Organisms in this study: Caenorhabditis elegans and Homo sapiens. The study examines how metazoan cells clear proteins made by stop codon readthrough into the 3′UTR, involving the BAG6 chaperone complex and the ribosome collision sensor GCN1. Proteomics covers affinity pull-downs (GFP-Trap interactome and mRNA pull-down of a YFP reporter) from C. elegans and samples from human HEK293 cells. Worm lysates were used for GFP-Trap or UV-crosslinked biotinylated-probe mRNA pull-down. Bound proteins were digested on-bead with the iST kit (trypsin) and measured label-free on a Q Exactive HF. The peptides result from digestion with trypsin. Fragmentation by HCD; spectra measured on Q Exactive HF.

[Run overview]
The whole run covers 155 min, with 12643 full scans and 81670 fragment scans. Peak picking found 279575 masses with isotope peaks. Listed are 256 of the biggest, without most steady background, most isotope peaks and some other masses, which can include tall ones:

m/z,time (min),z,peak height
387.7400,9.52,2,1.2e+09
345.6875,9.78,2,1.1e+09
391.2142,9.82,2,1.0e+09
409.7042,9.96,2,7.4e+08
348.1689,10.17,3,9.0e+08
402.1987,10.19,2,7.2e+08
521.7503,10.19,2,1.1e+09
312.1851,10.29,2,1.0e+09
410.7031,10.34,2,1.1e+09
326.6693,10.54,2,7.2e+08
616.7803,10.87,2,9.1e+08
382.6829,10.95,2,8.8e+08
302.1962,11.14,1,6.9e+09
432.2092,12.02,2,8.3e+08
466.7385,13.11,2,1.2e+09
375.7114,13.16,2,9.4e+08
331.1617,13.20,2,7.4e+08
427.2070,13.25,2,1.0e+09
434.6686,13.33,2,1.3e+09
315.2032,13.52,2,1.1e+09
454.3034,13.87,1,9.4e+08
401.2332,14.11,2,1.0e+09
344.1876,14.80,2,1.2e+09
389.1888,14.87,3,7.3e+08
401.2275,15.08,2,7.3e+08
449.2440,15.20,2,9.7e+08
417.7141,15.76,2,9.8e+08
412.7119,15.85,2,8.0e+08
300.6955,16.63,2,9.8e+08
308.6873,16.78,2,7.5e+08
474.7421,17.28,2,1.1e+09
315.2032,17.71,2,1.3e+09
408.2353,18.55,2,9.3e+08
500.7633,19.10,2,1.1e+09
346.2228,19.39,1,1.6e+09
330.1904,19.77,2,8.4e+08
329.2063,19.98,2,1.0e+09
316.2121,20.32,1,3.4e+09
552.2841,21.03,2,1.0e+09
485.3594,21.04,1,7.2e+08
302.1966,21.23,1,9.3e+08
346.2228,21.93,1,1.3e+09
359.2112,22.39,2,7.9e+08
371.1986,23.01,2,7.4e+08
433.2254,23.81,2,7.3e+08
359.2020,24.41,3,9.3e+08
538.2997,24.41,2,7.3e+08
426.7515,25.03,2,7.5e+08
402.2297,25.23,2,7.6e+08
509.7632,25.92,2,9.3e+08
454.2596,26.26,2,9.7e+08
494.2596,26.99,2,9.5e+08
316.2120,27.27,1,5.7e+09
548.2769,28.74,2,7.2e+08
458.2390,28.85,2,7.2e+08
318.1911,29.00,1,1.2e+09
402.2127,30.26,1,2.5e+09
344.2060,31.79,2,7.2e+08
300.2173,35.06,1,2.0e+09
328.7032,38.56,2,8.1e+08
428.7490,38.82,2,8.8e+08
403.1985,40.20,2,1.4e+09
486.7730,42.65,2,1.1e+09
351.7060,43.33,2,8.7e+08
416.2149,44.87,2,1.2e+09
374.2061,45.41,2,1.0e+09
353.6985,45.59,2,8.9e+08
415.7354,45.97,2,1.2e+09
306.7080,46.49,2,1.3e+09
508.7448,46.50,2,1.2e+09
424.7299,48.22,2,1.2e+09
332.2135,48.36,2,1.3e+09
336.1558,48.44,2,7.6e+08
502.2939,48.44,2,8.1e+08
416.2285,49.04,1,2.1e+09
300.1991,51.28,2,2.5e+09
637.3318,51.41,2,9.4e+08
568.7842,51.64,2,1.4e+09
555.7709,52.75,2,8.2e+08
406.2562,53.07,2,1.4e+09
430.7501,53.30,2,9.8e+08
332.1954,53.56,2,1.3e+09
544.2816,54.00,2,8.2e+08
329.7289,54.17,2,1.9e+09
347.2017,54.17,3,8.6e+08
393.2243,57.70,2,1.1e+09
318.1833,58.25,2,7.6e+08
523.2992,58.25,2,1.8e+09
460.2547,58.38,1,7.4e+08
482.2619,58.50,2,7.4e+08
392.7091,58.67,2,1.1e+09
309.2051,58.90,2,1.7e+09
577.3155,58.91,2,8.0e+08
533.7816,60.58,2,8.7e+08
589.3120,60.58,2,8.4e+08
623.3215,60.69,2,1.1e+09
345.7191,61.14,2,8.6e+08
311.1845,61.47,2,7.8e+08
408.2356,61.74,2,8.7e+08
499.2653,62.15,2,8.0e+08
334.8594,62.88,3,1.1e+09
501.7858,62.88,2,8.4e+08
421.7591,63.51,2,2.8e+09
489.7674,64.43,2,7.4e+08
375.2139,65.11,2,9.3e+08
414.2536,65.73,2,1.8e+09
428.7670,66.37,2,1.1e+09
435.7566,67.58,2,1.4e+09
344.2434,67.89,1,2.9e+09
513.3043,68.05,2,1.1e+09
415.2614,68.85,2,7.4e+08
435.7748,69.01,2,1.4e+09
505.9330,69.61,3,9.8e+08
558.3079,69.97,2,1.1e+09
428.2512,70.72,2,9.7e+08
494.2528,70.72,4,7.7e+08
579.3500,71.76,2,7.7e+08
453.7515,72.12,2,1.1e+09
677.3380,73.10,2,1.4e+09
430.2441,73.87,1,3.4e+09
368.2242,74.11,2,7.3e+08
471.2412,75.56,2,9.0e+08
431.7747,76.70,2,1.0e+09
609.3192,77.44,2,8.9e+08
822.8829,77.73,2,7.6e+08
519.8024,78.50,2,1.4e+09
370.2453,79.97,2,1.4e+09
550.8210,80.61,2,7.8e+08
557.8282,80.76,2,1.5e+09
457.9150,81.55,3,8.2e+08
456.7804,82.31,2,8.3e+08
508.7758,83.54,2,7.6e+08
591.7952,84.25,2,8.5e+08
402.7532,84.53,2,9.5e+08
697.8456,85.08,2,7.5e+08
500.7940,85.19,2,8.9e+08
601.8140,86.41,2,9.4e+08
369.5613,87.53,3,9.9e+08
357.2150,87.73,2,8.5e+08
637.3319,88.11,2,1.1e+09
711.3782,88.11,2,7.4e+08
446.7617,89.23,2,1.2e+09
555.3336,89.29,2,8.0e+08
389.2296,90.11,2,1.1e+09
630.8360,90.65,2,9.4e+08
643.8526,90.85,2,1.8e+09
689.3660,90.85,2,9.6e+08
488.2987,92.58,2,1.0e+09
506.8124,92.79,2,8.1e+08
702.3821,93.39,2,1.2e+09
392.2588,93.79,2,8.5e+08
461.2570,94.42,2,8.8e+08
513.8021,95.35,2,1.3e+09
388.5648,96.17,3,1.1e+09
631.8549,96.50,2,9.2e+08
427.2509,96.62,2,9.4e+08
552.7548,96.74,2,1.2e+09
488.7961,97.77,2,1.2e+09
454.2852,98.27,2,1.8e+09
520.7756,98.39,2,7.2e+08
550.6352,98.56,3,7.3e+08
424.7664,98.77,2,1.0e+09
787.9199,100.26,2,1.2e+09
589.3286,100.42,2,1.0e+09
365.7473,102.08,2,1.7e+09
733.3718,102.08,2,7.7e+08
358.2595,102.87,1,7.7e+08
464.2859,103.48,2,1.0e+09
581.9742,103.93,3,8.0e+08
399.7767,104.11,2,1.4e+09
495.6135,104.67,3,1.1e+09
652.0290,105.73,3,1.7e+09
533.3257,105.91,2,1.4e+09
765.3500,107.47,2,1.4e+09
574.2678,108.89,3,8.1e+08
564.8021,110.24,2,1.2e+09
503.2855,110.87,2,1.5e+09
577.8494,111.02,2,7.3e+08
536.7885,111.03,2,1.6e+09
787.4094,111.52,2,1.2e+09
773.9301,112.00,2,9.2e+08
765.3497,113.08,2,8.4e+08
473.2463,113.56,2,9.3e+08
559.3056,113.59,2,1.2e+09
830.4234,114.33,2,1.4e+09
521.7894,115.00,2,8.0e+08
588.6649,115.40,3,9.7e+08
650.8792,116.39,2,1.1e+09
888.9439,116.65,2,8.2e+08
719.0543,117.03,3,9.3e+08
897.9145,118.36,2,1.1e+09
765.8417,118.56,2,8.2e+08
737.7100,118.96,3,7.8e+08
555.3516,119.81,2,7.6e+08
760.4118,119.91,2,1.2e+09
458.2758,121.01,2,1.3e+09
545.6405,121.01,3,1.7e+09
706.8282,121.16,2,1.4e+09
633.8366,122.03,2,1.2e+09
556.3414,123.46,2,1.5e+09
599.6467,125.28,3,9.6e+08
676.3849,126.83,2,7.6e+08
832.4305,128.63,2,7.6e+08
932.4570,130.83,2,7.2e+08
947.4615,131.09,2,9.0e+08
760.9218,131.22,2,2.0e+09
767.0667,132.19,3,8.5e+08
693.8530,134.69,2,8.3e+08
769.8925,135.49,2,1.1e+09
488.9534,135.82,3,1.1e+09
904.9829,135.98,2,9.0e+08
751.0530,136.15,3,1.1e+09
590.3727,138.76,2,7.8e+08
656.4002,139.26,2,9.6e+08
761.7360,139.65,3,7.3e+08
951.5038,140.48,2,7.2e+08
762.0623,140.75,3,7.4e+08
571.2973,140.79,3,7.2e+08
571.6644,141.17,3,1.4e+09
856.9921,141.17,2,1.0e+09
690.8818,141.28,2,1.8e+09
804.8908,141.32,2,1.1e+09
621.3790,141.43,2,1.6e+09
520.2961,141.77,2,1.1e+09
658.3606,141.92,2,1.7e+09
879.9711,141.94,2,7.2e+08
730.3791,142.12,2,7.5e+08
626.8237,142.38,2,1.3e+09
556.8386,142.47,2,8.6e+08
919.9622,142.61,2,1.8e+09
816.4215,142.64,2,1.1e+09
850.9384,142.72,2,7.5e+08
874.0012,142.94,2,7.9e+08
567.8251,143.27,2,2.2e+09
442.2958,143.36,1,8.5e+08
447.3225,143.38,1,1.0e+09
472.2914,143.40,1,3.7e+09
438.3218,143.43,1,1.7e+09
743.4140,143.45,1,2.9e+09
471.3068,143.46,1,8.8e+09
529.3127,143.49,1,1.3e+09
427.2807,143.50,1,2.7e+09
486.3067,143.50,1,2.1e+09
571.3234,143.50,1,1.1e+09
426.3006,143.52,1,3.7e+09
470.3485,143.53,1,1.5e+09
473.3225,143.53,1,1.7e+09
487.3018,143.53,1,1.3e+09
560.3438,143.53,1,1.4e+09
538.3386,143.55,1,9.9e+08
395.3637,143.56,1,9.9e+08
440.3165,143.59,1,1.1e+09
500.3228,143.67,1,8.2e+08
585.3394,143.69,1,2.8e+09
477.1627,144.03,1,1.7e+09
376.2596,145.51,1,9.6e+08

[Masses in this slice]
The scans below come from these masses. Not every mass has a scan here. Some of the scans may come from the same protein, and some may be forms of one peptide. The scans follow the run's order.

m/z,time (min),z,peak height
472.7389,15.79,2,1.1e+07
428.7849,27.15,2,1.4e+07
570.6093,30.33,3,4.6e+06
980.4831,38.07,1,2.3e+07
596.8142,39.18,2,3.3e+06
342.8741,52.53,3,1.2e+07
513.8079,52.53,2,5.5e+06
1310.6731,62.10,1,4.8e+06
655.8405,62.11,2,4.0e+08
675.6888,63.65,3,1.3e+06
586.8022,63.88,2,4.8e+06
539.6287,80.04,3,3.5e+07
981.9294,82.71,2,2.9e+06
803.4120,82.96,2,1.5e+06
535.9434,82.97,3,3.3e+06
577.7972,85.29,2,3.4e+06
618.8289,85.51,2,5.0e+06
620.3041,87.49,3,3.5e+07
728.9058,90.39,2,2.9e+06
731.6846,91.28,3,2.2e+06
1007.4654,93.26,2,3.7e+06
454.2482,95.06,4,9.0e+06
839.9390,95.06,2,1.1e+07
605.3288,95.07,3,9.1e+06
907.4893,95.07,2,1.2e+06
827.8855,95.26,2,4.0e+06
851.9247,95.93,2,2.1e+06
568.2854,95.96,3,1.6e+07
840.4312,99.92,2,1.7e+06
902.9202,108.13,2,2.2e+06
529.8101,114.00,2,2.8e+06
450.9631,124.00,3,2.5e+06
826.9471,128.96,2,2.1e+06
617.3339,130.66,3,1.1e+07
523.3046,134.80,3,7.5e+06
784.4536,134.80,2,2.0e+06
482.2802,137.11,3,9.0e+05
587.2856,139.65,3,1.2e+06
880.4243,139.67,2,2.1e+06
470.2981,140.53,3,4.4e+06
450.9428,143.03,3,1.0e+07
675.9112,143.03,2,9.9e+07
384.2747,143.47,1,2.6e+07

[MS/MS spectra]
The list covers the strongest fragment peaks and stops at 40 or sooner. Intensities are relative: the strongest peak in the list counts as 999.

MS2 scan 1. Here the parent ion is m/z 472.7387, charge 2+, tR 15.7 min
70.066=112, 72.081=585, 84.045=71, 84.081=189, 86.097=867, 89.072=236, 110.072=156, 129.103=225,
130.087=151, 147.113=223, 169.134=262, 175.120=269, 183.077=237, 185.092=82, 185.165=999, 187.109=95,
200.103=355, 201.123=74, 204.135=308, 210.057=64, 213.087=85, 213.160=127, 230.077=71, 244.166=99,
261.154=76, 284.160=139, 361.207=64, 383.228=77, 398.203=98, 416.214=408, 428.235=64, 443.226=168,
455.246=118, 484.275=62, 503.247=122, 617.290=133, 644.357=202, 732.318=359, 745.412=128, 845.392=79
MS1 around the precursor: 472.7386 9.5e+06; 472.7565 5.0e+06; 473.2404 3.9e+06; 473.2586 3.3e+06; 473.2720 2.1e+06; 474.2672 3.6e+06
Peak labels: 147.113 y1 | 204.135 y2 | 416.214 y4 | 503.247 y5 | 617.290 y6 | 732.318 y7 | 213.160 b2 | 129.103 y1-18 | 130.087 y1-17 | 187.109 y2-17 | 398.203 y4-18 | 185.165 a2 | 185.092 SP internal | 213.087 PD internal | 230.077 DN internal | 70.066 immonium P | 72.081 immonium V | 84.081 immonium K-17 | 86.097 immonium L/I
Interpretation: VIDNSPDGK (0.99)

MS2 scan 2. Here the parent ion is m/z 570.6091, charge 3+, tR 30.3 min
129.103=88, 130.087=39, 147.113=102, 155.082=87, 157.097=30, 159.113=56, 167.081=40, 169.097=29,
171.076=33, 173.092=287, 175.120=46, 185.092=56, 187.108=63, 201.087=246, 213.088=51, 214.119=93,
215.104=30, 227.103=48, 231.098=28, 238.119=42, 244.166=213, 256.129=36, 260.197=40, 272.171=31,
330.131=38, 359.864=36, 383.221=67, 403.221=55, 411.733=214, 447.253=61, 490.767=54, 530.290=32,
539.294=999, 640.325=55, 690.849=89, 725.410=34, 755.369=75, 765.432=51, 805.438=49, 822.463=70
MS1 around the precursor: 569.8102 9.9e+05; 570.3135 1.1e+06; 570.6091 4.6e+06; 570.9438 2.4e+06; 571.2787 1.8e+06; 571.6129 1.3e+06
Peak labels: 175.120 y1 | 272.171 y2 | 725.410 y6 | 822.463 y7 | 411.733 y7^2+ | 447.253 y8^2+ | 490.767 y9^2+ | 539.294 y10^2+ | 640.325 y12^2+ | 690.849 y13^2+ | 755.369 y14^2+ | 201.087 b2 | 330.131 b3 | 805.438 y7-17 | 403.221 y7-17^2+ | 530.290 y10-18^2+ | 173.092 a2 | 157.097 PS-28 internal | 167.081 PS-18 internal | 169.097 AP internal | 185.092 PS internal | 213.088 DP internal | 231.098 ET internal | 238.119 PSA-18 internal | 256.129 PSA internal
Interpretation: AEETSDPSAPPAERPR (0.99)

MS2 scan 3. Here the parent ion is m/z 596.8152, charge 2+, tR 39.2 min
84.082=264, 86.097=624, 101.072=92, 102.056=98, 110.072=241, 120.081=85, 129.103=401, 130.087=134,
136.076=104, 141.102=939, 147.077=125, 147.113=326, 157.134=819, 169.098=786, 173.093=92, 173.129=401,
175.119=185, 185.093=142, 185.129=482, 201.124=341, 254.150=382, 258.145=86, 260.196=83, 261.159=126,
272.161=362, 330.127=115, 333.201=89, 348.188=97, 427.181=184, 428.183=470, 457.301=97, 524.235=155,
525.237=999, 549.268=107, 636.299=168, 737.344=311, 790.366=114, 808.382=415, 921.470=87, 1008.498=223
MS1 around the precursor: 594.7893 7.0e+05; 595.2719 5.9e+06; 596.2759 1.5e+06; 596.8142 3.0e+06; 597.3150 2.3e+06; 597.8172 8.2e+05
Peak labels: 147.113 y1 | 261.159 y2 | 348.188 y3 | 549.268 y5 | 636.299 y6 | 737.344 y7 | 808.382 y8 | 921.470 y9 | 1008.498 y10 | 185.129 b2 | 272.161 b3 | 129.103 y1-18 | 130.087 y1-17 | 790.366 y8-18 | 254.150 b3-18 | 157.134 a2 | 173.093 AT internal | 173.129 LS-28 internal | 201.124 LS internal | 84.082 immonium K-17 | 86.097 immonium L/I
Interpretation: ALSLATSSNSNK (0.99)

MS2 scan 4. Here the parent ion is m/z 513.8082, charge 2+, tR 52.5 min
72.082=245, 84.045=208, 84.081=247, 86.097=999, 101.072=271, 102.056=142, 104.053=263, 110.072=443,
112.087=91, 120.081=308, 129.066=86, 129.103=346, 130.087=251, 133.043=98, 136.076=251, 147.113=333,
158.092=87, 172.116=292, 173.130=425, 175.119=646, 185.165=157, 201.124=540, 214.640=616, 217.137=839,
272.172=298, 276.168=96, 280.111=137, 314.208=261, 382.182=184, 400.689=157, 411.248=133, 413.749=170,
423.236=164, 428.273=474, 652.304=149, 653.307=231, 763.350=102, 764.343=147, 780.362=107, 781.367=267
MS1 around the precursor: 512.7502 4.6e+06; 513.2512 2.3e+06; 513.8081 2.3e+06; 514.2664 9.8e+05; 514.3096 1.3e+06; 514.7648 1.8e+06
Peak labels: 175.119 y1 | 428.273 y3 | 413.749 y7^2+ | 201.124 b2 | 314.208 b3 | 158.092 y1-17 | 411.248 y3-17 | 173.130 a2 | 72.082 immonium V | 86.097 immonium L/I | 112.087 immonium R-17
Interpretation: SLLVADPRR (0.95)

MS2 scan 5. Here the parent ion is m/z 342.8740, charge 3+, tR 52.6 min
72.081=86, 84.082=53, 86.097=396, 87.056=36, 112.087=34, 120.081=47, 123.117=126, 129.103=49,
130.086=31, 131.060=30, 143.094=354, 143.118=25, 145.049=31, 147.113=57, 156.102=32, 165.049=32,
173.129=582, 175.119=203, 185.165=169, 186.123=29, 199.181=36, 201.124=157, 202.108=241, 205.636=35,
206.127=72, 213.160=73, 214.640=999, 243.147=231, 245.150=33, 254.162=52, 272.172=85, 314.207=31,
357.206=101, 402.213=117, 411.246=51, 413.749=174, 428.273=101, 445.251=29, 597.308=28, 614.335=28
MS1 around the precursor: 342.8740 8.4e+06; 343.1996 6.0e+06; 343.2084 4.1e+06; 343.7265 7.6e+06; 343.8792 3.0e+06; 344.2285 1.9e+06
The same neutral mass as scan 4, at another charge and at about the same time. Shared peaks include that scan's b2, b3, y1, y3 and y7^2+.
Peak labels: 175.119 y1 | 428.273 y3 | 214.640 y3^2+ | 614.335 y5 | 357.206 y6^2+ | 413.749 y7^2+ | 201.124 b2 | 314.207 b3 | 411.246 y3-17 | 206.127 y3-17^2+ | 597.308 y5-17 | 173.129 a2 | 185.165 LV-28 internal | 213.160 LV internal | 254.162 PR internal | 72.081 immonium V | 86.097 immonium L/I | 112.087 immonium R-17
Interpretation: SLLVADPRR (0.99)

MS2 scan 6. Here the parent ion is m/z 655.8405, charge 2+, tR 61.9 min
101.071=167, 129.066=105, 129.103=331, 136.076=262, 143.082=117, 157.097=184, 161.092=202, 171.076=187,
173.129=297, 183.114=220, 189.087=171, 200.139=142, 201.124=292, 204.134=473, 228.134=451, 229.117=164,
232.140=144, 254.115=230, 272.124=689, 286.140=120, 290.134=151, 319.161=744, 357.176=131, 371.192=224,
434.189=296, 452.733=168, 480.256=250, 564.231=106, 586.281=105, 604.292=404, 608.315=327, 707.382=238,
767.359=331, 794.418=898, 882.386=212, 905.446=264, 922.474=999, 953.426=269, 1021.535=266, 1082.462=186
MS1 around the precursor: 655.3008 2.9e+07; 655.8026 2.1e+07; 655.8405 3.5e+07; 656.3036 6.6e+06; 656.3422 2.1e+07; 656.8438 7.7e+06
Peak labels: 232.140 y2 | 480.256 y4 | 608.315 y5 | 707.382 y6 | 794.418 y7 | 922.474 y8 | 1021.535 y9 | 189.087 b2 | 290.134 b3 | 604.292 b6 | 905.446 y8-17 | 452.733 y8-18^2+ | 171.076 b2-18 | 272.124 b3-18 | 371.192 b4-18 | 586.281 b6-18 | 161.092 a2 | 173.129 TV-28 internal | 183.114 TV-18 internal | 200.139 VQ-28 internal | 201.124 TV internal | 228.134 VQ internal | 101.071 immonium Q
Interpretation: TSTVQSVQTFGR (0.99)

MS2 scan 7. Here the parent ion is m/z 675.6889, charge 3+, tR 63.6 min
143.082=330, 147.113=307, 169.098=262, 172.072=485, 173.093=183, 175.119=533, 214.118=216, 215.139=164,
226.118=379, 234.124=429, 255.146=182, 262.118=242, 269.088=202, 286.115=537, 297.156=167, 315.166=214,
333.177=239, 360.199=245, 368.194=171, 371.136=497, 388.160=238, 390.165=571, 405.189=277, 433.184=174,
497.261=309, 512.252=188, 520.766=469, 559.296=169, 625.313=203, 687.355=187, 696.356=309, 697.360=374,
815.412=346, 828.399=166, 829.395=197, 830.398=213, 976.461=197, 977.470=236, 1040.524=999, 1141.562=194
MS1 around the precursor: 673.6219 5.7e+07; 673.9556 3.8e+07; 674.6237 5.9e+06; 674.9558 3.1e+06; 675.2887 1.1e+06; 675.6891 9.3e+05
Peak labels: 175.119 y1 | 559.296 y4 | 687.355 y5 | 815.412 y6 | 1040.524 y8 | 520.766 y8^2+ | 1141.562 y9 | 143.082 b2 | 214.118 b3 | 315.166 b4 | 512.252 y8-17^2+ | 297.156 b4-18 | 368.194 b5-18
Interpretation: AAATAAVNTLTPQQQQQQR (0.99)

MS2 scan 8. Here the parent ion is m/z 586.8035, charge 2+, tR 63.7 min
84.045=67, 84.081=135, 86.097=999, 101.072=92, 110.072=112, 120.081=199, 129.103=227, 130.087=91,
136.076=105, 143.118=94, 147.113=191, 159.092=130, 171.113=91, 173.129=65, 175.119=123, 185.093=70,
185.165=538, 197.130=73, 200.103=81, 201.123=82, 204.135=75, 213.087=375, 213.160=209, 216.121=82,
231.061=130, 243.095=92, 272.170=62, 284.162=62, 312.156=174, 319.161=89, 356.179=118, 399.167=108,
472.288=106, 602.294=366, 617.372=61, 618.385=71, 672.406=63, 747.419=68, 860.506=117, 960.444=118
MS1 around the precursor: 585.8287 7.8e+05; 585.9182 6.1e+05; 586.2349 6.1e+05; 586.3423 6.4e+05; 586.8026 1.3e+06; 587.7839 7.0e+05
Peak labels: 147.113 y1 | 204.135 y2 | 319.161 y3 | 602.294 y5 | 960.444 y8 | 213.160 b2 | 129.103 y1-18 | 130.087 y1-17 | 185.165 a2 | 399.167 PWD internal | 84.045 immonium E-18 | 84.081 immonium K-17 | 86.097 immonium L/I | 101.072 immonium Q | 159.092 immonium W
Interpretation: IVETQPWDGK (0.99)

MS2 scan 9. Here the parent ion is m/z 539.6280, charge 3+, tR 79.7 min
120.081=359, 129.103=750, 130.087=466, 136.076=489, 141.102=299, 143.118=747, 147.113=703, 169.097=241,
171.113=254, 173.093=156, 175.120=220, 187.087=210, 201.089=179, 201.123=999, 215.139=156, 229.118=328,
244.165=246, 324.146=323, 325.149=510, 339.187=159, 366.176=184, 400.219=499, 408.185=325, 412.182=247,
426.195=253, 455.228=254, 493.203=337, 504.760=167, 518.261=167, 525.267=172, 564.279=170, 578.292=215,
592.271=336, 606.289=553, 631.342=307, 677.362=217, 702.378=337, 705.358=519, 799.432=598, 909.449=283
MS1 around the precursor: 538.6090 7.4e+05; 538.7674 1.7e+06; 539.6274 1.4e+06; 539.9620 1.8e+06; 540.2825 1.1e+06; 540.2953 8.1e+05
Peak labels: 147.113 y1 | 631.342 y6 | 702.378 y7 | 799.432 y8 | 400.219 y8^2+ | 606.289 b5 | 705.358 b6 | 129.103 y1-18 | 130.087 y1-17 | 578.292 a5 | 677.362 a6 | 366.176 EHV internal | 412.182 PAGGE internal | 493.203 PEEH internal | 525.267 PAGGEL internal | 592.271 PEEHV internal
Interpretation: LPEEHVIPAGGELQK (0.90)

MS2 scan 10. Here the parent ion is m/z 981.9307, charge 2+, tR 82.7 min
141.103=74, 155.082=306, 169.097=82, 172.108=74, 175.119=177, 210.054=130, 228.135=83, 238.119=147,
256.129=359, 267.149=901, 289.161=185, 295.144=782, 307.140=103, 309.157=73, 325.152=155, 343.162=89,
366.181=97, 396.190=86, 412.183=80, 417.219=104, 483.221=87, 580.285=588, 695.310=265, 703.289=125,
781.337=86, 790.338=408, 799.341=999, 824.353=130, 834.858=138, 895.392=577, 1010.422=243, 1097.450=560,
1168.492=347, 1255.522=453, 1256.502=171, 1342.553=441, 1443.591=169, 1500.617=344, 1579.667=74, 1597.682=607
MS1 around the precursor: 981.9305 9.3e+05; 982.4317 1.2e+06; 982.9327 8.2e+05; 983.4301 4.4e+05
Peak labels: 175.119 y1 | 289.161 y3 | 417.219 y4 | 580.285 y5 | 695.310 y6 | 824.353 y7 | 895.392 y8 | 1010.422 y9 | 1097.450 y10 | 1168.492 y11 | 1255.522 y12 | 1342.553 y13 | 1443.591 y14 | 1500.617 y15 | 1597.682 y16 | 799.341 y16^2+ | 834.858 y17^2+ | 295.144 b2 | 366.181 b3 | 1579.667 y16-18 | 790.338 y16-18^2+ | 267.149 a2 | 141.103 AP-28 internal | 155.082 PG internal | 169.097 AP internal | 238.119 PGT-18 internal | 256.129 PGT internal | 343.162 PGTS internal
Interpretation: FFAPGTSSASDAEDYQGGR (0.99)

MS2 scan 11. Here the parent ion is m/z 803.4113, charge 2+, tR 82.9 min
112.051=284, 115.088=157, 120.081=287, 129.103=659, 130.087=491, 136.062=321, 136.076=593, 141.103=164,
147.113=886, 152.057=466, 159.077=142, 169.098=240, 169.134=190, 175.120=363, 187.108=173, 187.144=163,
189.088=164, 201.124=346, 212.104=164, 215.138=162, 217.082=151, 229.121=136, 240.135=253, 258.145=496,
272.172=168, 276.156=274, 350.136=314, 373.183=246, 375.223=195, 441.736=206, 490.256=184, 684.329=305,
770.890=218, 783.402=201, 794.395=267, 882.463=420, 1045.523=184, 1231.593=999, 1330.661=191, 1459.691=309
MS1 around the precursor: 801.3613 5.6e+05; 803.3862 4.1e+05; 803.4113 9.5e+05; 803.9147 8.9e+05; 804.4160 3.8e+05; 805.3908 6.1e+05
Peak labels: 147.113 y1 | 276.156 y2 | 375.223 y3 | 490.256 y4 | 217.082 b2 | 373.183 b3 | 684.329 b6 | 783.402 b7 | 882.463 b8 | 441.736 b8^2+ | 1045.523 b9 | 1231.593 b11 | 1330.661 b12 | 1459.691 b13 | 129.103 y1-18 | 130.087 y1-17 | 258.145 y2-18 | 189.088 a2 | 794.395 precursor-18^2+ | 350.136 YAD internal | 136.076 immonium Y
Interpretation: SERPVDVVYADVEK (0.99)

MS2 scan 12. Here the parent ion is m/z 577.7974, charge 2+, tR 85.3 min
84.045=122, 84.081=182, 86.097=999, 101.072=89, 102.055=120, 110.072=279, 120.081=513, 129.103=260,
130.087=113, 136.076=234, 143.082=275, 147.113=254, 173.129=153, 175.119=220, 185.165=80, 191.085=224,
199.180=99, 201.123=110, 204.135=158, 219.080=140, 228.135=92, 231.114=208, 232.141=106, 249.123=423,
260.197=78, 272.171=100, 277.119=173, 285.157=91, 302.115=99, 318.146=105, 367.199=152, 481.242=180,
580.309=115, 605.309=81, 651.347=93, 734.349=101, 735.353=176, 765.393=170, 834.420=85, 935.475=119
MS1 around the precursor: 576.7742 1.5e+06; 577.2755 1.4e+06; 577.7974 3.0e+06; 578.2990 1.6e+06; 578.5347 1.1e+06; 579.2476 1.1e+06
Peak labels: 147.113 y1 | 204.135 y2 | 367.199 y3 | 481.242 y4 | 580.309 y5 | 651.347 y6 | 765.393 y7 | 277.119 b2 | 129.103 y1-18 | 130.087 y1-17 | 102.055 a1 | 249.123 a2 | 228.135 LN internal | 285.157 NAV internal | 84.045 immonium E-18 | 84.081 immonium K-17 | 86.097 immonium L/I | 120.081 immonium F | 136.076 immonium Y
Interpretation: EFLNAVNYGK (0.99)

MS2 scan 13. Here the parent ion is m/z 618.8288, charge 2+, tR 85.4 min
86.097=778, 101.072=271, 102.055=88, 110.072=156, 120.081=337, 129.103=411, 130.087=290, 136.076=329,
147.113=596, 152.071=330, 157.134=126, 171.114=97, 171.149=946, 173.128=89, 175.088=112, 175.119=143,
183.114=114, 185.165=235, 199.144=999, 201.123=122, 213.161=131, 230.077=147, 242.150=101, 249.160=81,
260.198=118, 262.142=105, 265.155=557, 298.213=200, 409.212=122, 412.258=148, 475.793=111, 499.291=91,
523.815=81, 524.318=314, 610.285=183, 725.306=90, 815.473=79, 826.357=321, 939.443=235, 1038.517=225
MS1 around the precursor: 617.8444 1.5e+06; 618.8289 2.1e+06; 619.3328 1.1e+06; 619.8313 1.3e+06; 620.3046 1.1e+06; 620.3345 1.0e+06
Peak labels: 147.113 y1 | 262.142 y2 | 409.212 y3 | 610.285 y5 | 725.306 y6 | 826.357 y7 | 939.443 y8 | 1038.517 y9 | 199.144 b2 | 298.213 b3 | 129.103 y1-18 | 130.087 y1-17 | 171.149 a2 | 185.165 VL-28 internal | 213.161 VL internal | 86.097 immonium L/I | 120.081 immonium F
Interpretation: VVVLTDSNFDK (0.99)

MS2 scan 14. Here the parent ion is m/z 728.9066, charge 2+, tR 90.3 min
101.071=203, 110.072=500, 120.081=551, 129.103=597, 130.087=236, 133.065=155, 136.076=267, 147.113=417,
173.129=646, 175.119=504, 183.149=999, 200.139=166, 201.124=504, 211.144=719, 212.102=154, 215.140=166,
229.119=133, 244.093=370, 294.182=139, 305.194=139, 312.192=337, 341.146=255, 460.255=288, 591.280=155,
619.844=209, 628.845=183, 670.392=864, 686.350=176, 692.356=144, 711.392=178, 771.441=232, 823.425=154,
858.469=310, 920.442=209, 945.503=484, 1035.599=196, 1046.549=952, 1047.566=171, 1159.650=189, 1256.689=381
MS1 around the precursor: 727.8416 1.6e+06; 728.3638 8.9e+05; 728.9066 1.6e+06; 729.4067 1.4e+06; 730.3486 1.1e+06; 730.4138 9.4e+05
Peak labels: 175.119 y1 | 460.255 y4 | 670.392 y6 | 771.441 y7 | 858.469 y8 | 945.503 y9 | 1046.549 y10 | 1159.650 y11 | 1256.689 y12 | 628.845 y12^2+ | 201.124 b2 | 619.844 y12-18^2+ | 173.129 a2 | 183.149 PL-28 internal | 211.144 PL internal | 215.140 LT internal | 294.182 PLT-18 internal | 312.192 PLT internal
Interpretation: TVPLTSSTPLPTSR (0.99)

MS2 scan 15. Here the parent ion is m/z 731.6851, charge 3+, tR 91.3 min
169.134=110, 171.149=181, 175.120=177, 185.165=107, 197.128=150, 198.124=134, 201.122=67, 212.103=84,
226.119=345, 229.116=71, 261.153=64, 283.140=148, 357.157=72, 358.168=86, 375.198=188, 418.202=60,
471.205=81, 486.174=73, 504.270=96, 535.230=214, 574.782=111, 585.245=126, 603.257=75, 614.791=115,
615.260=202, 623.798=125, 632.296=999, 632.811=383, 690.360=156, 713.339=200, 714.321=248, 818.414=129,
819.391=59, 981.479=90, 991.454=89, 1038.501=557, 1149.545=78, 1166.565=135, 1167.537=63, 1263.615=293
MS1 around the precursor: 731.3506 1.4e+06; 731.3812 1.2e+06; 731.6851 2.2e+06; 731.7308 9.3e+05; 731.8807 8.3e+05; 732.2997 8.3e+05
Peak labels: 185.165 a2
Interpretation: IVPNAGC(cam)DEEYDEALNRVK as its M+1 isotope (0.30); else LDEEAVGRSSGSSPAMETRGR as its M+1 isotope (0.25); else something else (0.45)

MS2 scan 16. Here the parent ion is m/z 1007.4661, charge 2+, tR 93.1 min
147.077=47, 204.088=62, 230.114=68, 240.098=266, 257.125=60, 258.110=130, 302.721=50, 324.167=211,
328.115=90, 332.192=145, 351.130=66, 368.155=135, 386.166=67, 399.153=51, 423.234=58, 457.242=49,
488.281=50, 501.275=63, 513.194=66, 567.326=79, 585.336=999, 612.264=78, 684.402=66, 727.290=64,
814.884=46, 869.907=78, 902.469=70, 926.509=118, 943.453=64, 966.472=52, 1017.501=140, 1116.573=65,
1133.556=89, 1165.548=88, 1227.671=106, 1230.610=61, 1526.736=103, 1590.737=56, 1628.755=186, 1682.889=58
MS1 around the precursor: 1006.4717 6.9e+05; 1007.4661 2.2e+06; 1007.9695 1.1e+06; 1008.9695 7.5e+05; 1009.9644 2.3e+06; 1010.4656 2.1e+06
Peak labels: 332.192 y3 | 488.281 y5 | 585.336 y6 | 684.402 y7 | 902.469 y9 | 1017.501 y10 | 1116.573 y11 | 1230.610 y12 | 1628.755 y16 | 814.884 y16^2+ | 258.110 b2 | 386.166 b3 | 869.907 y17-18^2+ | 240.098 b2-18 | 368.155 b3-18 | 230.114 a2 | 257.125 QQ internal | 328.115 PDD internal | 399.153 PDDA internal | 513.194 PDDAN internal | 612.264 PDDANV internal
Interpretation: EQQPDDANVDSMVPGVGQK (0.99)

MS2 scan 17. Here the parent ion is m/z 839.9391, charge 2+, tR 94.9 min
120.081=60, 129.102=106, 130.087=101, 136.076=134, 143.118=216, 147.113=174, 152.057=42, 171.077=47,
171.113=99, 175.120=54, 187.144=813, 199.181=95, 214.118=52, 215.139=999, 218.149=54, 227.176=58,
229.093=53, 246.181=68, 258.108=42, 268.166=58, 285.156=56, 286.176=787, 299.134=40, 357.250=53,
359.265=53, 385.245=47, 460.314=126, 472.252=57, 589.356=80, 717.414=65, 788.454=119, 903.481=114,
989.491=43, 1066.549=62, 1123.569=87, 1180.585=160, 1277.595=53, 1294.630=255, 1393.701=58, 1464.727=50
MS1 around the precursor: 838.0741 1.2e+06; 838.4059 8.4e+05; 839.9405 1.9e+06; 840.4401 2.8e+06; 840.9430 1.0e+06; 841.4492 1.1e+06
Peak labels: 147.113 y1 | 246.181 y2 | 359.265 y3 | 460.314 y4 | 589.356 y5 | 717.414 y6 | 788.454 y7 | 903.481 y8 | 1066.549 y9 | 1123.569 y10 | 1180.585 y11 | 1294.630 y12 | 1393.701 y13 | 1464.727 y14 | 215.139 b2 | 286.176 b3 | 385.245 b4 | 129.102 y1-18 | 130.087 y1-17 | 1277.595 y12-17 | 268.166 b3-18 | 187.144 a2 | 357.250 a4 | 143.118 AV-28 internal | 171.113 AV internal | 214.118 VN internal | 229.093 NGG internal | 258.108 QE internal | 285.156 AVN internal | 136.076 immonium Y
Interpretation: TLAVNGGYDAQETLVK (0.99)

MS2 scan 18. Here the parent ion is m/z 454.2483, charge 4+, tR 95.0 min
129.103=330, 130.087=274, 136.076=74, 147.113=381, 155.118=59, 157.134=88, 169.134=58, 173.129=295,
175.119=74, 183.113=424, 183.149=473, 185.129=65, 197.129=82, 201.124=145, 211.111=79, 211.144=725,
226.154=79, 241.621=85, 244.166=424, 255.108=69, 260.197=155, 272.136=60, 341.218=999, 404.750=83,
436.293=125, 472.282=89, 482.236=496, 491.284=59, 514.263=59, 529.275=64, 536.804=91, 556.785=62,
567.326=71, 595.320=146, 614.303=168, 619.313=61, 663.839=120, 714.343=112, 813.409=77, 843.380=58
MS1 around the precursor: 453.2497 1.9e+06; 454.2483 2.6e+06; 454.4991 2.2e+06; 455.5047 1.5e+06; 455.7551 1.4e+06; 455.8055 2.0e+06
Peak labels: 147.113 y1 | 260.197 y2 | 472.282 y8^2+ | 536.804 y9^2+ | 663.839 b11^2+ | 129.103 y1-18 | 130.087 y1-17 | 211.111 b2-18 | 482.236 b4-18 | 241.621 b4-18^2+ | 595.320 b5-18 | 619.313 b10-18^2+ | 201.124 a2 | 514.263 DRLE internal
Interpretation: EVDRLEELRDAEVLK (0.90)

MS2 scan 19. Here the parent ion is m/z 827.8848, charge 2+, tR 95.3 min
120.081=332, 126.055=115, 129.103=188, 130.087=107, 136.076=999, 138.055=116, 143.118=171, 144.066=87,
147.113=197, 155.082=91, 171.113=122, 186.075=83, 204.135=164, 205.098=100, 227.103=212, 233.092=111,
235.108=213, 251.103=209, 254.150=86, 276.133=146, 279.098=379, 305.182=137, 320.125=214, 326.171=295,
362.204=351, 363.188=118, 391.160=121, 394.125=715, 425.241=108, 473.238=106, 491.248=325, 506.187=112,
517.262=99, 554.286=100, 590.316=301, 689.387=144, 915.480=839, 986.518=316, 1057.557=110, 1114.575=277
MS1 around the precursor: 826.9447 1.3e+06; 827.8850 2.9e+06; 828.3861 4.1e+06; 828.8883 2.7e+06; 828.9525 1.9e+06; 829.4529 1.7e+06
Peak labels: 147.113 y1 | 204.135 y2 | 305.182 y3 | 362.204 y4 | 491.248 y5 | 590.316 y6 | 689.387 y7 | 915.480 y9 | 986.518 y10 | 1057.557 y11 | 1114.575 y12 | 279.098 b2 | 394.125 b3 | 129.103 y1-18 | 130.087 y1-17 | 473.238 y5-18 | 251.103 a2 | 205.098 FG internal | 227.103 PE internal | 276.133 FGA internal | 320.125 DFG internal | 326.171 PEV internal | 391.160 DFGA internal | 425.241 PEVV internal | 554.286 PEVVE internal | 120.081 immonium F | 136.076 immonium Y
Interpretation: YDDFGAAPEVVEGTGK (0.99)

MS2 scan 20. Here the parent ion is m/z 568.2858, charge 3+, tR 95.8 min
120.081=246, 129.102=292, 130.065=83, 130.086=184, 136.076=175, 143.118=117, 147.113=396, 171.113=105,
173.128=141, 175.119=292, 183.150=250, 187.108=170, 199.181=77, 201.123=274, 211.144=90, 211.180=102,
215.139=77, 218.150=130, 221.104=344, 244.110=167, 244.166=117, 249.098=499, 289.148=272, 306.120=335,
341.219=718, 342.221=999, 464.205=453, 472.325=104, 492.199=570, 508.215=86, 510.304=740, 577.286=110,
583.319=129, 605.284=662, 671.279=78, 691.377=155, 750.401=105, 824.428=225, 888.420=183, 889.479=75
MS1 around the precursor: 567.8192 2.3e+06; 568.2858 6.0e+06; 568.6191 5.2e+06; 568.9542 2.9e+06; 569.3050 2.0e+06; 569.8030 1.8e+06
Peak labels: 147.113 y1 | 218.150 y2 | 583.319 y5 | 888.420 y8 | 249.098 b2 | 306.120 b3 | 492.199 b4 | 605.284 b5 | 129.102 y1-18 | 130.086 y1-17 | 201.123 y2-17 | 824.428 y8-64 | 221.104 a2 | 464.205 a4 | 577.286 a5 | 510.304 WLPI internal
Interpretation: (pyro)-QHGWLPISAM(ox)HEVAK (0.99)

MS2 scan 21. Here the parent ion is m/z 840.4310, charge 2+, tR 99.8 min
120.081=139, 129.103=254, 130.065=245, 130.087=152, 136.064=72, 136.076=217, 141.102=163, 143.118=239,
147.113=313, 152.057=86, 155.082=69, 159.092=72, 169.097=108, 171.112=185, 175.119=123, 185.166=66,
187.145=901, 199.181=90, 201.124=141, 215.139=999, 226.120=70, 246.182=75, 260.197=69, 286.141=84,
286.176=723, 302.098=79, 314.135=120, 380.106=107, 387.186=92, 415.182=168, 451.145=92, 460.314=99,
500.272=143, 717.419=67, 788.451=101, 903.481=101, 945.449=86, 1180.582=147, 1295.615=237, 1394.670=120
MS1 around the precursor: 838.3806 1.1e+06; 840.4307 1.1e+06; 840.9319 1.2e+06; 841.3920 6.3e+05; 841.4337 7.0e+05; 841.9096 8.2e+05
Compared with scan 17, this peptide measures about 0.98 Da heavier. Recurring here: that scan's b3, y1, y2, y4, y6, y7, y8 and y11. Shifted by that mass: that scan's y12 to 1295.615, y13 to 1394.670.
Peak labels: 147.113 y1 | 246.182 y2 | 460.314 y4 | 717.419 y6 | 788.451 y7 | 903.481 y8 | 1180.582 y11 | 1295.615 y12 | 1394.670 y13 | 215.139 b2 | 286.176 b3 | 500.272 b5 | 129.103 y1-18 | 130.087 y1-17 | 187.145 a2 | 143.118 AV-28 internal | 171.112 AV internal | 286.141 AVN(deam) internal | 136.076 immonium Y
Interpretation: TLAVN(deam)GGYDAQETLVK (0.99)

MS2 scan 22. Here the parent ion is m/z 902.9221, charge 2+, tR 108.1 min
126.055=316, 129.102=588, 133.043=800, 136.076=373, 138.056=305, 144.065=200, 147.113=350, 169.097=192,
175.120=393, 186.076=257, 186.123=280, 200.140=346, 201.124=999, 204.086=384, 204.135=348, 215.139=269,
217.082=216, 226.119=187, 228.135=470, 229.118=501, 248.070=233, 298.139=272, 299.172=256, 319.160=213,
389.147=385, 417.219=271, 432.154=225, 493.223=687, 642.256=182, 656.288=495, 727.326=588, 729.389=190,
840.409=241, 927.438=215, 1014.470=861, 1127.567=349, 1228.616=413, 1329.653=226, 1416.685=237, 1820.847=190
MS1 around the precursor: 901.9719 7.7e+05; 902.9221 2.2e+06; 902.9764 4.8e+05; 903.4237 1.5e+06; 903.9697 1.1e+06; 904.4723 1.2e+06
Peak labels: 147.113 y1 | 204.135 y2 | 319.160 y3 | 493.223 y5 | 656.288 y6 | 727.326 y7 | 840.409 y8 | 927.438 y9 | 1014.470 y10 | 1127.567 y11 | 1228.616 y12 | 1329.653 y13 | 1416.685 y14 | 229.118 b2 | 389.147 b3 | 129.102 y1-18 | 186.123 y2-18 | 201.124 a2 | 215.139 TI internal | 248.070 C(cam)S internal | 133.043 immonium C(cam) | 136.076 immonium Y
Interpretation: DIC(cam)STTISSIAYSSDGK (0.99)

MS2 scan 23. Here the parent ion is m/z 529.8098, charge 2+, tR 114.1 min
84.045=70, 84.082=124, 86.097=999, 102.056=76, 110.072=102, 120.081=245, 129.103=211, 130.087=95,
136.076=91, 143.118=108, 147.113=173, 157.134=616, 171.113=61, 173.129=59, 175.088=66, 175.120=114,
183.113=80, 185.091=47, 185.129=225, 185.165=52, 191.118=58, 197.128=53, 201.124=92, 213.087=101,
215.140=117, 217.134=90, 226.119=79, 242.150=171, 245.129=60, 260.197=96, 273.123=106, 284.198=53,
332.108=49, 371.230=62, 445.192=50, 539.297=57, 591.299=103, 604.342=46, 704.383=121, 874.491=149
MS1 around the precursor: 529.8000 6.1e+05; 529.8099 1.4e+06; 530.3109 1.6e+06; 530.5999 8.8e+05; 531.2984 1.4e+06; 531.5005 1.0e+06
Peak labels: 147.113 y1 | 260.197 y2 | 591.299 y5 | 704.383 y6 | 874.491 y8 | 185.129 b2 | 242.150 b3 | 129.103 y1-18 | 130.087 y1-17 | 371.230 y3-18 | 157.134 a2 | 143.118 LG-28 internal | 171.113 LG internal | 173.129 LS-28 internal | 183.113 LS-18 internal | 201.124 LS internal | 284.198 LGL internal | 332.108 SDE internal | 445.192 LSDE internal | 84.045 immonium E-18 | 84.082 immonium K-17 | 86.097 immonium L/I | 102.056 immonium E
Interpretation: ALGLLSDELK (0.99)

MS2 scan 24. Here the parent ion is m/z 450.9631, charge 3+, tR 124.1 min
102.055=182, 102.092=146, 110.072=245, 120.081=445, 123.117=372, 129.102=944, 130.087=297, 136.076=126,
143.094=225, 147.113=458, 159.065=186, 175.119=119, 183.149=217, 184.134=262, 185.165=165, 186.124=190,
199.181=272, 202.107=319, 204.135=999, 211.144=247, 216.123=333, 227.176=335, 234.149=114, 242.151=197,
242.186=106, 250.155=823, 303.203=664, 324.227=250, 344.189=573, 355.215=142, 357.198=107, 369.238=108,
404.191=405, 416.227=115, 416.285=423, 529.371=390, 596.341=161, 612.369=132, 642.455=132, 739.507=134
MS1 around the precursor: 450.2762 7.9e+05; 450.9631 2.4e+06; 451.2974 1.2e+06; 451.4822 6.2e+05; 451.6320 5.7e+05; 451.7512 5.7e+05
Peak labels: 147.113 y1 | 204.135 y2 | 303.203 y3 | 416.285 y4 | 529.371 y5 | 642.455 y6 | 739.507 y7 | 242.186 b2 | 612.369 b5 | 355.215 b6^2+ | 129.102 y1-18 | 130.087 y1-17 | 186.124 y2-18 | 324.227 PLL internal | 102.055 immonium E
Interpretation: IKLQEPLLLVGK (0.99)

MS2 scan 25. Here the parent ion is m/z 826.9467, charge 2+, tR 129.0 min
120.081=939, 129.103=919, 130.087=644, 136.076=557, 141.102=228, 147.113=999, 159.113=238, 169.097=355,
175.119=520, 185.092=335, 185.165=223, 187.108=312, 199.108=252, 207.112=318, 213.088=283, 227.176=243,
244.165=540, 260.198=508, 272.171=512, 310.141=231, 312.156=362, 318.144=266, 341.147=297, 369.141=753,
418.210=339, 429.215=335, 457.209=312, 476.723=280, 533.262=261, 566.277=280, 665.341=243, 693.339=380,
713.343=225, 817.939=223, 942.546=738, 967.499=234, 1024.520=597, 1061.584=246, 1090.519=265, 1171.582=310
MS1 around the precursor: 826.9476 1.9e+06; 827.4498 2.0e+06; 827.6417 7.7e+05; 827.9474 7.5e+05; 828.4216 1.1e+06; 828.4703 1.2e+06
Peak labels: 147.113 y1 | 260.198 y2 | 942.546 y8 | 129.103 y1-18 | 130.087 y1-17 | 1061.584 y9-18 | 310.141 b3-18 | 457.209 b4-18 | 693.339 b6-18 | 1090.519 b9-18 | 199.108 a2 | 817.939 precursor-18^2+ | 120.081 immonium F
Interpretation: EPTFVHPWNVSVLK (0.60); else something else (0.40)

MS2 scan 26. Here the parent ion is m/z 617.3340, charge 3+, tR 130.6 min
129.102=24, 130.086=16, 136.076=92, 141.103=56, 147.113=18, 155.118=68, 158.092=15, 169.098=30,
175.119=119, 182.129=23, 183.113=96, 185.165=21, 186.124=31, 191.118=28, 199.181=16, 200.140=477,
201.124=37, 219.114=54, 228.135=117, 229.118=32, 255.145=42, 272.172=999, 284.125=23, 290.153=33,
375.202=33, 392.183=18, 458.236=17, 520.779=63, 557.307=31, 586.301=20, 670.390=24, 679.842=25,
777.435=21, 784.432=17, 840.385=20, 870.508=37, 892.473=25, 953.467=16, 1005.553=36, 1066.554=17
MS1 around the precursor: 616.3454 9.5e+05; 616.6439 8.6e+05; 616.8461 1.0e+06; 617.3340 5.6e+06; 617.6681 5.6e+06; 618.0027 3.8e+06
Peak labels: 175.119 y1 | 272.172 y2 | 458.236 y4 | 557.307 y5 | 670.390 y6 | 870.508 y8 | 228.135 b2 | 375.202 b3 | 158.092 y1-17 | 255.145 y2-17 | 200.140 a2 | 183.113 SL-18 internal | 191.118 FA-28 internal | 201.124 SL internal | 219.114 FA internal | 284.125 ADP internal | 290.153 FAA internal | 136.076 immonium Y
Interpretation: NIFAAYDK(cam)SLLVADPR (0.65); else something else (0.35)

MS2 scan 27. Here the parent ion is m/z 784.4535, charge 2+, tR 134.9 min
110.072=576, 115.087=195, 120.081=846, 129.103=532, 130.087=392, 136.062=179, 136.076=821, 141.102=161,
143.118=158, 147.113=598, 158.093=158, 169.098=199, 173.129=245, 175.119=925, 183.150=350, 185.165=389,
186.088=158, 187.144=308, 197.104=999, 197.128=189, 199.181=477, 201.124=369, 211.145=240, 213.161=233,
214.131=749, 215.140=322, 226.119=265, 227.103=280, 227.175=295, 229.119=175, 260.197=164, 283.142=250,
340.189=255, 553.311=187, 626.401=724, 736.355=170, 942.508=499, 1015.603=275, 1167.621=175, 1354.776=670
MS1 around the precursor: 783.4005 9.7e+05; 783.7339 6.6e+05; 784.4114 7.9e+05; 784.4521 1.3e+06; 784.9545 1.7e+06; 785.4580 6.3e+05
Peak labels: 175.119 y1 | 626.401 y5 | 1015.603 y8 | 1354.776 y11 | 214.131 b2 | 553.311 b5 | 942.508 b8 | 1167.621 b10 | 158.093 y1-17 | 197.104 b2-17 | 183.150 PL-28 internal | 199.181 IL-28 internal | 211.145 PL internal | 226.119 PQ internal | 227.103 EP internal | 227.175 IL internal | 340.189 PLE internal | 120.081 immonium F
Interpretation: GRPLEFLEPQILR (0.85); else something else (0.15)

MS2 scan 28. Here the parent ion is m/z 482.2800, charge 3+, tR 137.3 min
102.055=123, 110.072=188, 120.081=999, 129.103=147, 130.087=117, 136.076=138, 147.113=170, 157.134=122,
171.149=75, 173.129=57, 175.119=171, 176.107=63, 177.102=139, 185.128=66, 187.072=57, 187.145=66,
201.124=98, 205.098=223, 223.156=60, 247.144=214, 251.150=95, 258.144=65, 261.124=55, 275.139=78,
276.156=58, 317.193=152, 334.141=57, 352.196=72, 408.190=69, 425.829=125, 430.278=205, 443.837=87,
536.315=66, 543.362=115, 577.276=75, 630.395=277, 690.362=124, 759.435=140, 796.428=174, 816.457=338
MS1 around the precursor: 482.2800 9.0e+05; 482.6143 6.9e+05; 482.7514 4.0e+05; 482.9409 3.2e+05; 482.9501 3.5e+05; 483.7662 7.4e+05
Peak labels: 147.113 y1 | 276.156 y2 | 796.428 y6 | 185.128 b2 | 536.315 b5 | 129.103 y1-18 | 130.087 y1-17 | 258.144 y2-18 | 157.134 a2 | 352.196 TIH internal | 408.190 PYF internal | 102.055 immonium E | 110.072 immonium H | 120.081 immonium F | 136.076 immonium Y
Interpretation: LATIHLPYFIEK (0.90)

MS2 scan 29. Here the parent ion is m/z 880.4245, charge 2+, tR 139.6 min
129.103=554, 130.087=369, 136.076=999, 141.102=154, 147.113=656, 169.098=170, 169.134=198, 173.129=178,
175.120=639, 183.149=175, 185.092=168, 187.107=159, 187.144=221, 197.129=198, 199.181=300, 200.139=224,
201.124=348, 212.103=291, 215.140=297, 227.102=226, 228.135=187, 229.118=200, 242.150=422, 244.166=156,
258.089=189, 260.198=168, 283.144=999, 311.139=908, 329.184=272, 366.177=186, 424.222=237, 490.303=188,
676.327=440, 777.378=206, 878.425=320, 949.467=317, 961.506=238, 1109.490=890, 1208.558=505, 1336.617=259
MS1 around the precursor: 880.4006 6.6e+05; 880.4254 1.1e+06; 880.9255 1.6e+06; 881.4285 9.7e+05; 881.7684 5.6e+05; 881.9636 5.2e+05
Peak labels: 175.120 y1 | 676.327 y5 | 777.378 y6 | 878.425 y7 | 949.467 y8 | 1109.490 y9 | 1208.558 y10 | 1336.617 y11 | 311.139 b2 | 424.222 b3 | 283.144 a2 | 200.139 QV-28 internal | 228.135 QV internal | 242.150 LQ internal | 258.089 PC(cam) internal | 136.076 immonium Y
Interpretation: YFLQVC(cam)ATTPC(cam)MLR (0.99)

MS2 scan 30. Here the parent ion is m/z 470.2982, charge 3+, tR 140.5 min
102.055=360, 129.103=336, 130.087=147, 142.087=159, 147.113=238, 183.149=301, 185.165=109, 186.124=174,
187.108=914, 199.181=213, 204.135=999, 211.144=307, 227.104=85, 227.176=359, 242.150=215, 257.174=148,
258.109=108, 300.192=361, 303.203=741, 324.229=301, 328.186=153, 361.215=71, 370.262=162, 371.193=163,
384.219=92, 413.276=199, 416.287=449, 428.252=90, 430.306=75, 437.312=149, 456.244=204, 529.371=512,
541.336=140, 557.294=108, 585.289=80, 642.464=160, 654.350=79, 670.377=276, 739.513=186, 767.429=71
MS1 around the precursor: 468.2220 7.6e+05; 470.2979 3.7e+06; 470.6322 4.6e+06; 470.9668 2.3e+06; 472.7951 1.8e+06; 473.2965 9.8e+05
Relative to scan 24, this peptide measures about 58.01 Da heavier. Shared peaks include scan 24's y1, y2, y3, y4, y5 and y7. Moved by the same mass, divided by the ion's charge: scan 24's b2 to 300.192, b5 to 670.377, b6^2+ to 384.219.
Peak labels: 147.113 y1 | 204.135 y2 | 303.203 y3 | 416.287 y4 | 529.371 y5 | 739.513 y7 | 370.262 y7^2+ | 300.192 b2 | 413.276 b3 | 541.336 b4 | 670.377 b5 | 767.429 b6 | 384.219 b6^2+ | 129.103 y1-18 | 130.087 y1-17 | 186.124 y2-18 | 187.108 y2-17 | 142.087 b2-17^2+ | 183.149 PL-28 internal | 199.181 LL-28 internal | 211.144 PL internal | 227.104 EP internal | 227.176 LL internal | 242.150 LQ internal | 258.109 QE internal | 324.229 PLL internal | 371.193 LQE internal | 428.252 K(cm)LQ internal | 437.312 PLLL internal | 557.294 K(cm)LQE internal | 102.055 immonium E
Interpretation: IK(cm)LQEPLLLVGK (0.75); else something else (0.25)

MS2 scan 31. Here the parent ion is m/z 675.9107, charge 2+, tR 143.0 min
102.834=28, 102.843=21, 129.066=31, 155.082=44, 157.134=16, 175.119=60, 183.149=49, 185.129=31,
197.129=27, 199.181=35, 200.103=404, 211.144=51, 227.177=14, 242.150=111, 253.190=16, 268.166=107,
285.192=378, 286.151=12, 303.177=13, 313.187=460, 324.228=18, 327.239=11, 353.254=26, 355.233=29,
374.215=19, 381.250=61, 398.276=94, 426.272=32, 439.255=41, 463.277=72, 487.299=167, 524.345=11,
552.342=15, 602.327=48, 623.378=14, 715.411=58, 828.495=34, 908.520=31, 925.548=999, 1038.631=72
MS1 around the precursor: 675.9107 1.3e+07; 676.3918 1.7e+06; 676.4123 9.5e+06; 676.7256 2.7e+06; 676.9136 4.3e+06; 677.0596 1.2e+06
Peak labels: 175.119 y1 | 303.177 y2 | 374.215 y3 | 487.299 y4 | 602.327 y5 | 715.411 y6 | 828.495 y7 | 925.548 y8 | 463.277 y8^2+ | 1038.631 y9 | 129.066 b2 | 200.103 b3 | 313.187 b4 | 426.272 b5 | 286.151 y2-17 | 908.520 y8-17 | 285.192 a4 | 398.276 a5 | 157.134 AL-28 internal | 183.149 IP-28 internal | 185.129 AL internal | 199.181 LI-28 internal | 211.144 IP internal | 227.177 LI internal | 242.150 GAL internal | 324.228 LIP internal | 355.233 GALI internal | 439.255 PLLD internal | 552.342 PLLDL internal | 623.378 PLLDLA internal
Interpretation: AGALIPLLDLAQR (0.99)

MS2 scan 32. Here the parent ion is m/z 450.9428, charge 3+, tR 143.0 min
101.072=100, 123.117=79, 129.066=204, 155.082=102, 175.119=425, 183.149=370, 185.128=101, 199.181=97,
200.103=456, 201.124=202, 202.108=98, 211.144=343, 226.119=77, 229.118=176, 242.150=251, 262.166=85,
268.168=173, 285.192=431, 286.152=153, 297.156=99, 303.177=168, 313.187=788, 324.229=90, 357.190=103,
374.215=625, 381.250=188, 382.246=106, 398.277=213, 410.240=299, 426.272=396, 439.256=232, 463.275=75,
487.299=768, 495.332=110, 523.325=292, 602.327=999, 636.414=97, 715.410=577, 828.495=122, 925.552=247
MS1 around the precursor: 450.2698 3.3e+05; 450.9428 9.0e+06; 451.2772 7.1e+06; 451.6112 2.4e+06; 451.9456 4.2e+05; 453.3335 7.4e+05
The same neutral mass as scan 31, in a different charge state and at about the same time. The peaks in common include scan 31's y2, y3, y4, y5, y6, y7, y8 and y8^2+.
Peak labels: 175.119 y1 | 303.177 y2 | 374.215 y3 | 487.299 y4 | 602.327 y5 | 715.410 y6 | 828.495 y7 | 925.552 y8 | 463.275 y8^2+ | 129.066 b2 | 200.103 b3 | 313.187 b4 | 426.272 b5 | 523.325 b6 | 636.414 b7 | 286.152 y2-17 | 357.190 y3-17 | 101.072 a2 | 285.192 a4 | 398.277 a5 | 495.332 a6 | 183.149 IP-28 internal | 185.128 AL internal | 201.124 LD-28 internal | 211.144 IP internal | 229.118 LD internal | 242.150 GAL internal | 324.229 LIP internal | 439.256 PLLD internal
Interpretation: AGALIPLLDLAQR (0.99)

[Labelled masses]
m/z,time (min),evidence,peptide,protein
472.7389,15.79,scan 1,VIDNSPDGK,cct-6
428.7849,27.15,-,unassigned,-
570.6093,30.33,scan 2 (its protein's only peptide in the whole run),AEETSDPSAPPAERPR,drr-2 (rests on one peptide)
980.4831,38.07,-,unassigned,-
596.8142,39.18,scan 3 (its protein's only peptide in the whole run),ALSLATSSNSNK,Y39A1A.21 (rests on one peptide)
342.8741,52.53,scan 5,SLLVADPRR,rps-16
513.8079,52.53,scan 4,SLLVADPRR,rps-16
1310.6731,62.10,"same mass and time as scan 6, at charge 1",TSTVQSVQTFGR,rps-16
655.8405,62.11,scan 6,TSTVQSVQTFGR,rps-16
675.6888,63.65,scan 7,AAATAAVNTLTPQQQQQQR,lin-40
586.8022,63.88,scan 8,IVETQPWDGK,protein disulfide-isomerase (Q9XTU8)
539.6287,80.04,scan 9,LPEEHVIPAGGELQK,tex-2
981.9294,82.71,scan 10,FFAPGTSSASDAEDYQGGR,protein disulfide-isomerase (Q9XTU8)
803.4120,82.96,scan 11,SERPVDVVYADVEK,F40F8.1
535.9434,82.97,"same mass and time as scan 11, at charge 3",SERPVDVVYADVEK,F40F8.1
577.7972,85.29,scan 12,EFLNAVNYGK,protein disulfide-isomerase (Q9XTU8)
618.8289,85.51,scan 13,VVVLTDSNFDK,protein disulfide-isomerase (Q9XTU8)
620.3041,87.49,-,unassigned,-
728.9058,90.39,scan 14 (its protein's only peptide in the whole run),TVPLTSSTPLPTSR,mex-6 (rests on one peptide)
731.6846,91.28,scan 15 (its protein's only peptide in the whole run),IVPNAGC(cam)DEEYDEALNRVK as its M+1 isotope (only a guess),"msh-6, if the peptide is right (rests on one peptide)"
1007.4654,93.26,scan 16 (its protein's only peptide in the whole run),EQQPDDANVDSMVPGVGQK,MTTase N-terminal domain-containing protein (Q9BKW0) (rests on one peptide)
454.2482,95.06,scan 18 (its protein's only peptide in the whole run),EVDRLEELRDAEVLK,lev-11 (rests on one peptide)
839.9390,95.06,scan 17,TLAVNGGYDAQETLVK,cct-6
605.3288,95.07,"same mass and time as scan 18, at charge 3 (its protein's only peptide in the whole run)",EVDRLEELRDAEVLK,lev-11 (rests on one peptide)
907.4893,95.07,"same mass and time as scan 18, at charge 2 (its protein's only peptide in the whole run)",EVDRLEELRDAEVLK,lev-11 (rests on one peptide)
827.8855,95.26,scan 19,YDDFGAAPEVVEGTGK,protein disulfide-isomerase (Q9XTU8)
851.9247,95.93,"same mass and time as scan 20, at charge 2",(pyro)-QHGWLPISAM(ox)HEVAK,nduv-2
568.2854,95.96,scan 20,(pyro)-QHGWLPISAM(ox)HEVAK,nduv-2
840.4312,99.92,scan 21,TLAVN(deam)GGYDAQETLVK,cct-6
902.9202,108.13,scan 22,DIC(cam)STTISSIAYSSDGK,WD_REPEATS_REGION domain-containing protein (G5EFD7)
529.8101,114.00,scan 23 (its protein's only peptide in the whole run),ALGLLSDELK,xdh-1 (rests on one peptide)
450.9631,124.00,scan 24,IKLQEPLLLVGK,rps-16
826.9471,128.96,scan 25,EPTFVHPWNVSVLK (uncertain),"WD_REPEATS_REGION domain-containing protein (G5EFD7), if the peptide is right"
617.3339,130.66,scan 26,NIFAAYDK(cam)SLLVADPR (uncertain),"rps-16, if the peptide is right"
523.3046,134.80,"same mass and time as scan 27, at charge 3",GRPLEFLEPQILR,rps-16
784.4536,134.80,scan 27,GRPLEFLEPQILR,rps-16
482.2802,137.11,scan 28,LATIHLPYFIEK,tex-2
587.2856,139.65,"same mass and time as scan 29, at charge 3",YFLQVC(cam)ATTPC(cam)MLR,nduv-2
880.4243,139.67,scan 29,YFLQVC(cam)ATTPC(cam)MLR,nduv-2
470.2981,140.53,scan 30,IK(cm)LQEPLLLVGK (uncertain),"rps-16, if the peptide is right"
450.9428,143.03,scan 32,AGALIPLLDLAQR,nduv-2
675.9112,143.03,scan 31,AGALIPLLDLAQR,nduv-2
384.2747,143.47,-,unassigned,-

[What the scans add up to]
- Scans 1, 17 and 21: 2 peptides of T-complex protein 1 subunit zeta (cct-6, P46550). These scans cover residues 281-289 and 454-469 of its 539 residues.
- Scans 4, 5, 6, 24 and 27: 4 peptides of Small ribosomal subunit protein uS9 (rps-16, Q22054). These scans cover residues 2-13, 34-58 and 116-124 of its 144 residues. Scans 26 and 30 may belong here too.
- Scans 8, 10, 12, 13 and 19: 5 peptides of protein disulfide-isomerase (CELE_Y49E10.4, Q9XTU8). These scans cover residues 156-166, 232-250, 263-278, 377-386 and 404-413 of its 436 residues.
- Scans 9 and 28: 2 peptides of SMP-LTD domain-containing protein (tex-2, H2L080). These scans cover residues 56-70 and 673-684 of its 925 residues.
- Scans 20, 29, 31 and 32: 3 peptides of Probable NADH dehydrogenase [ubiquinone] flavoprotein 2, mitochondrial (nduv-2, Q20719). These scans cover residues 65-92 and 119-132 of its 239 residues.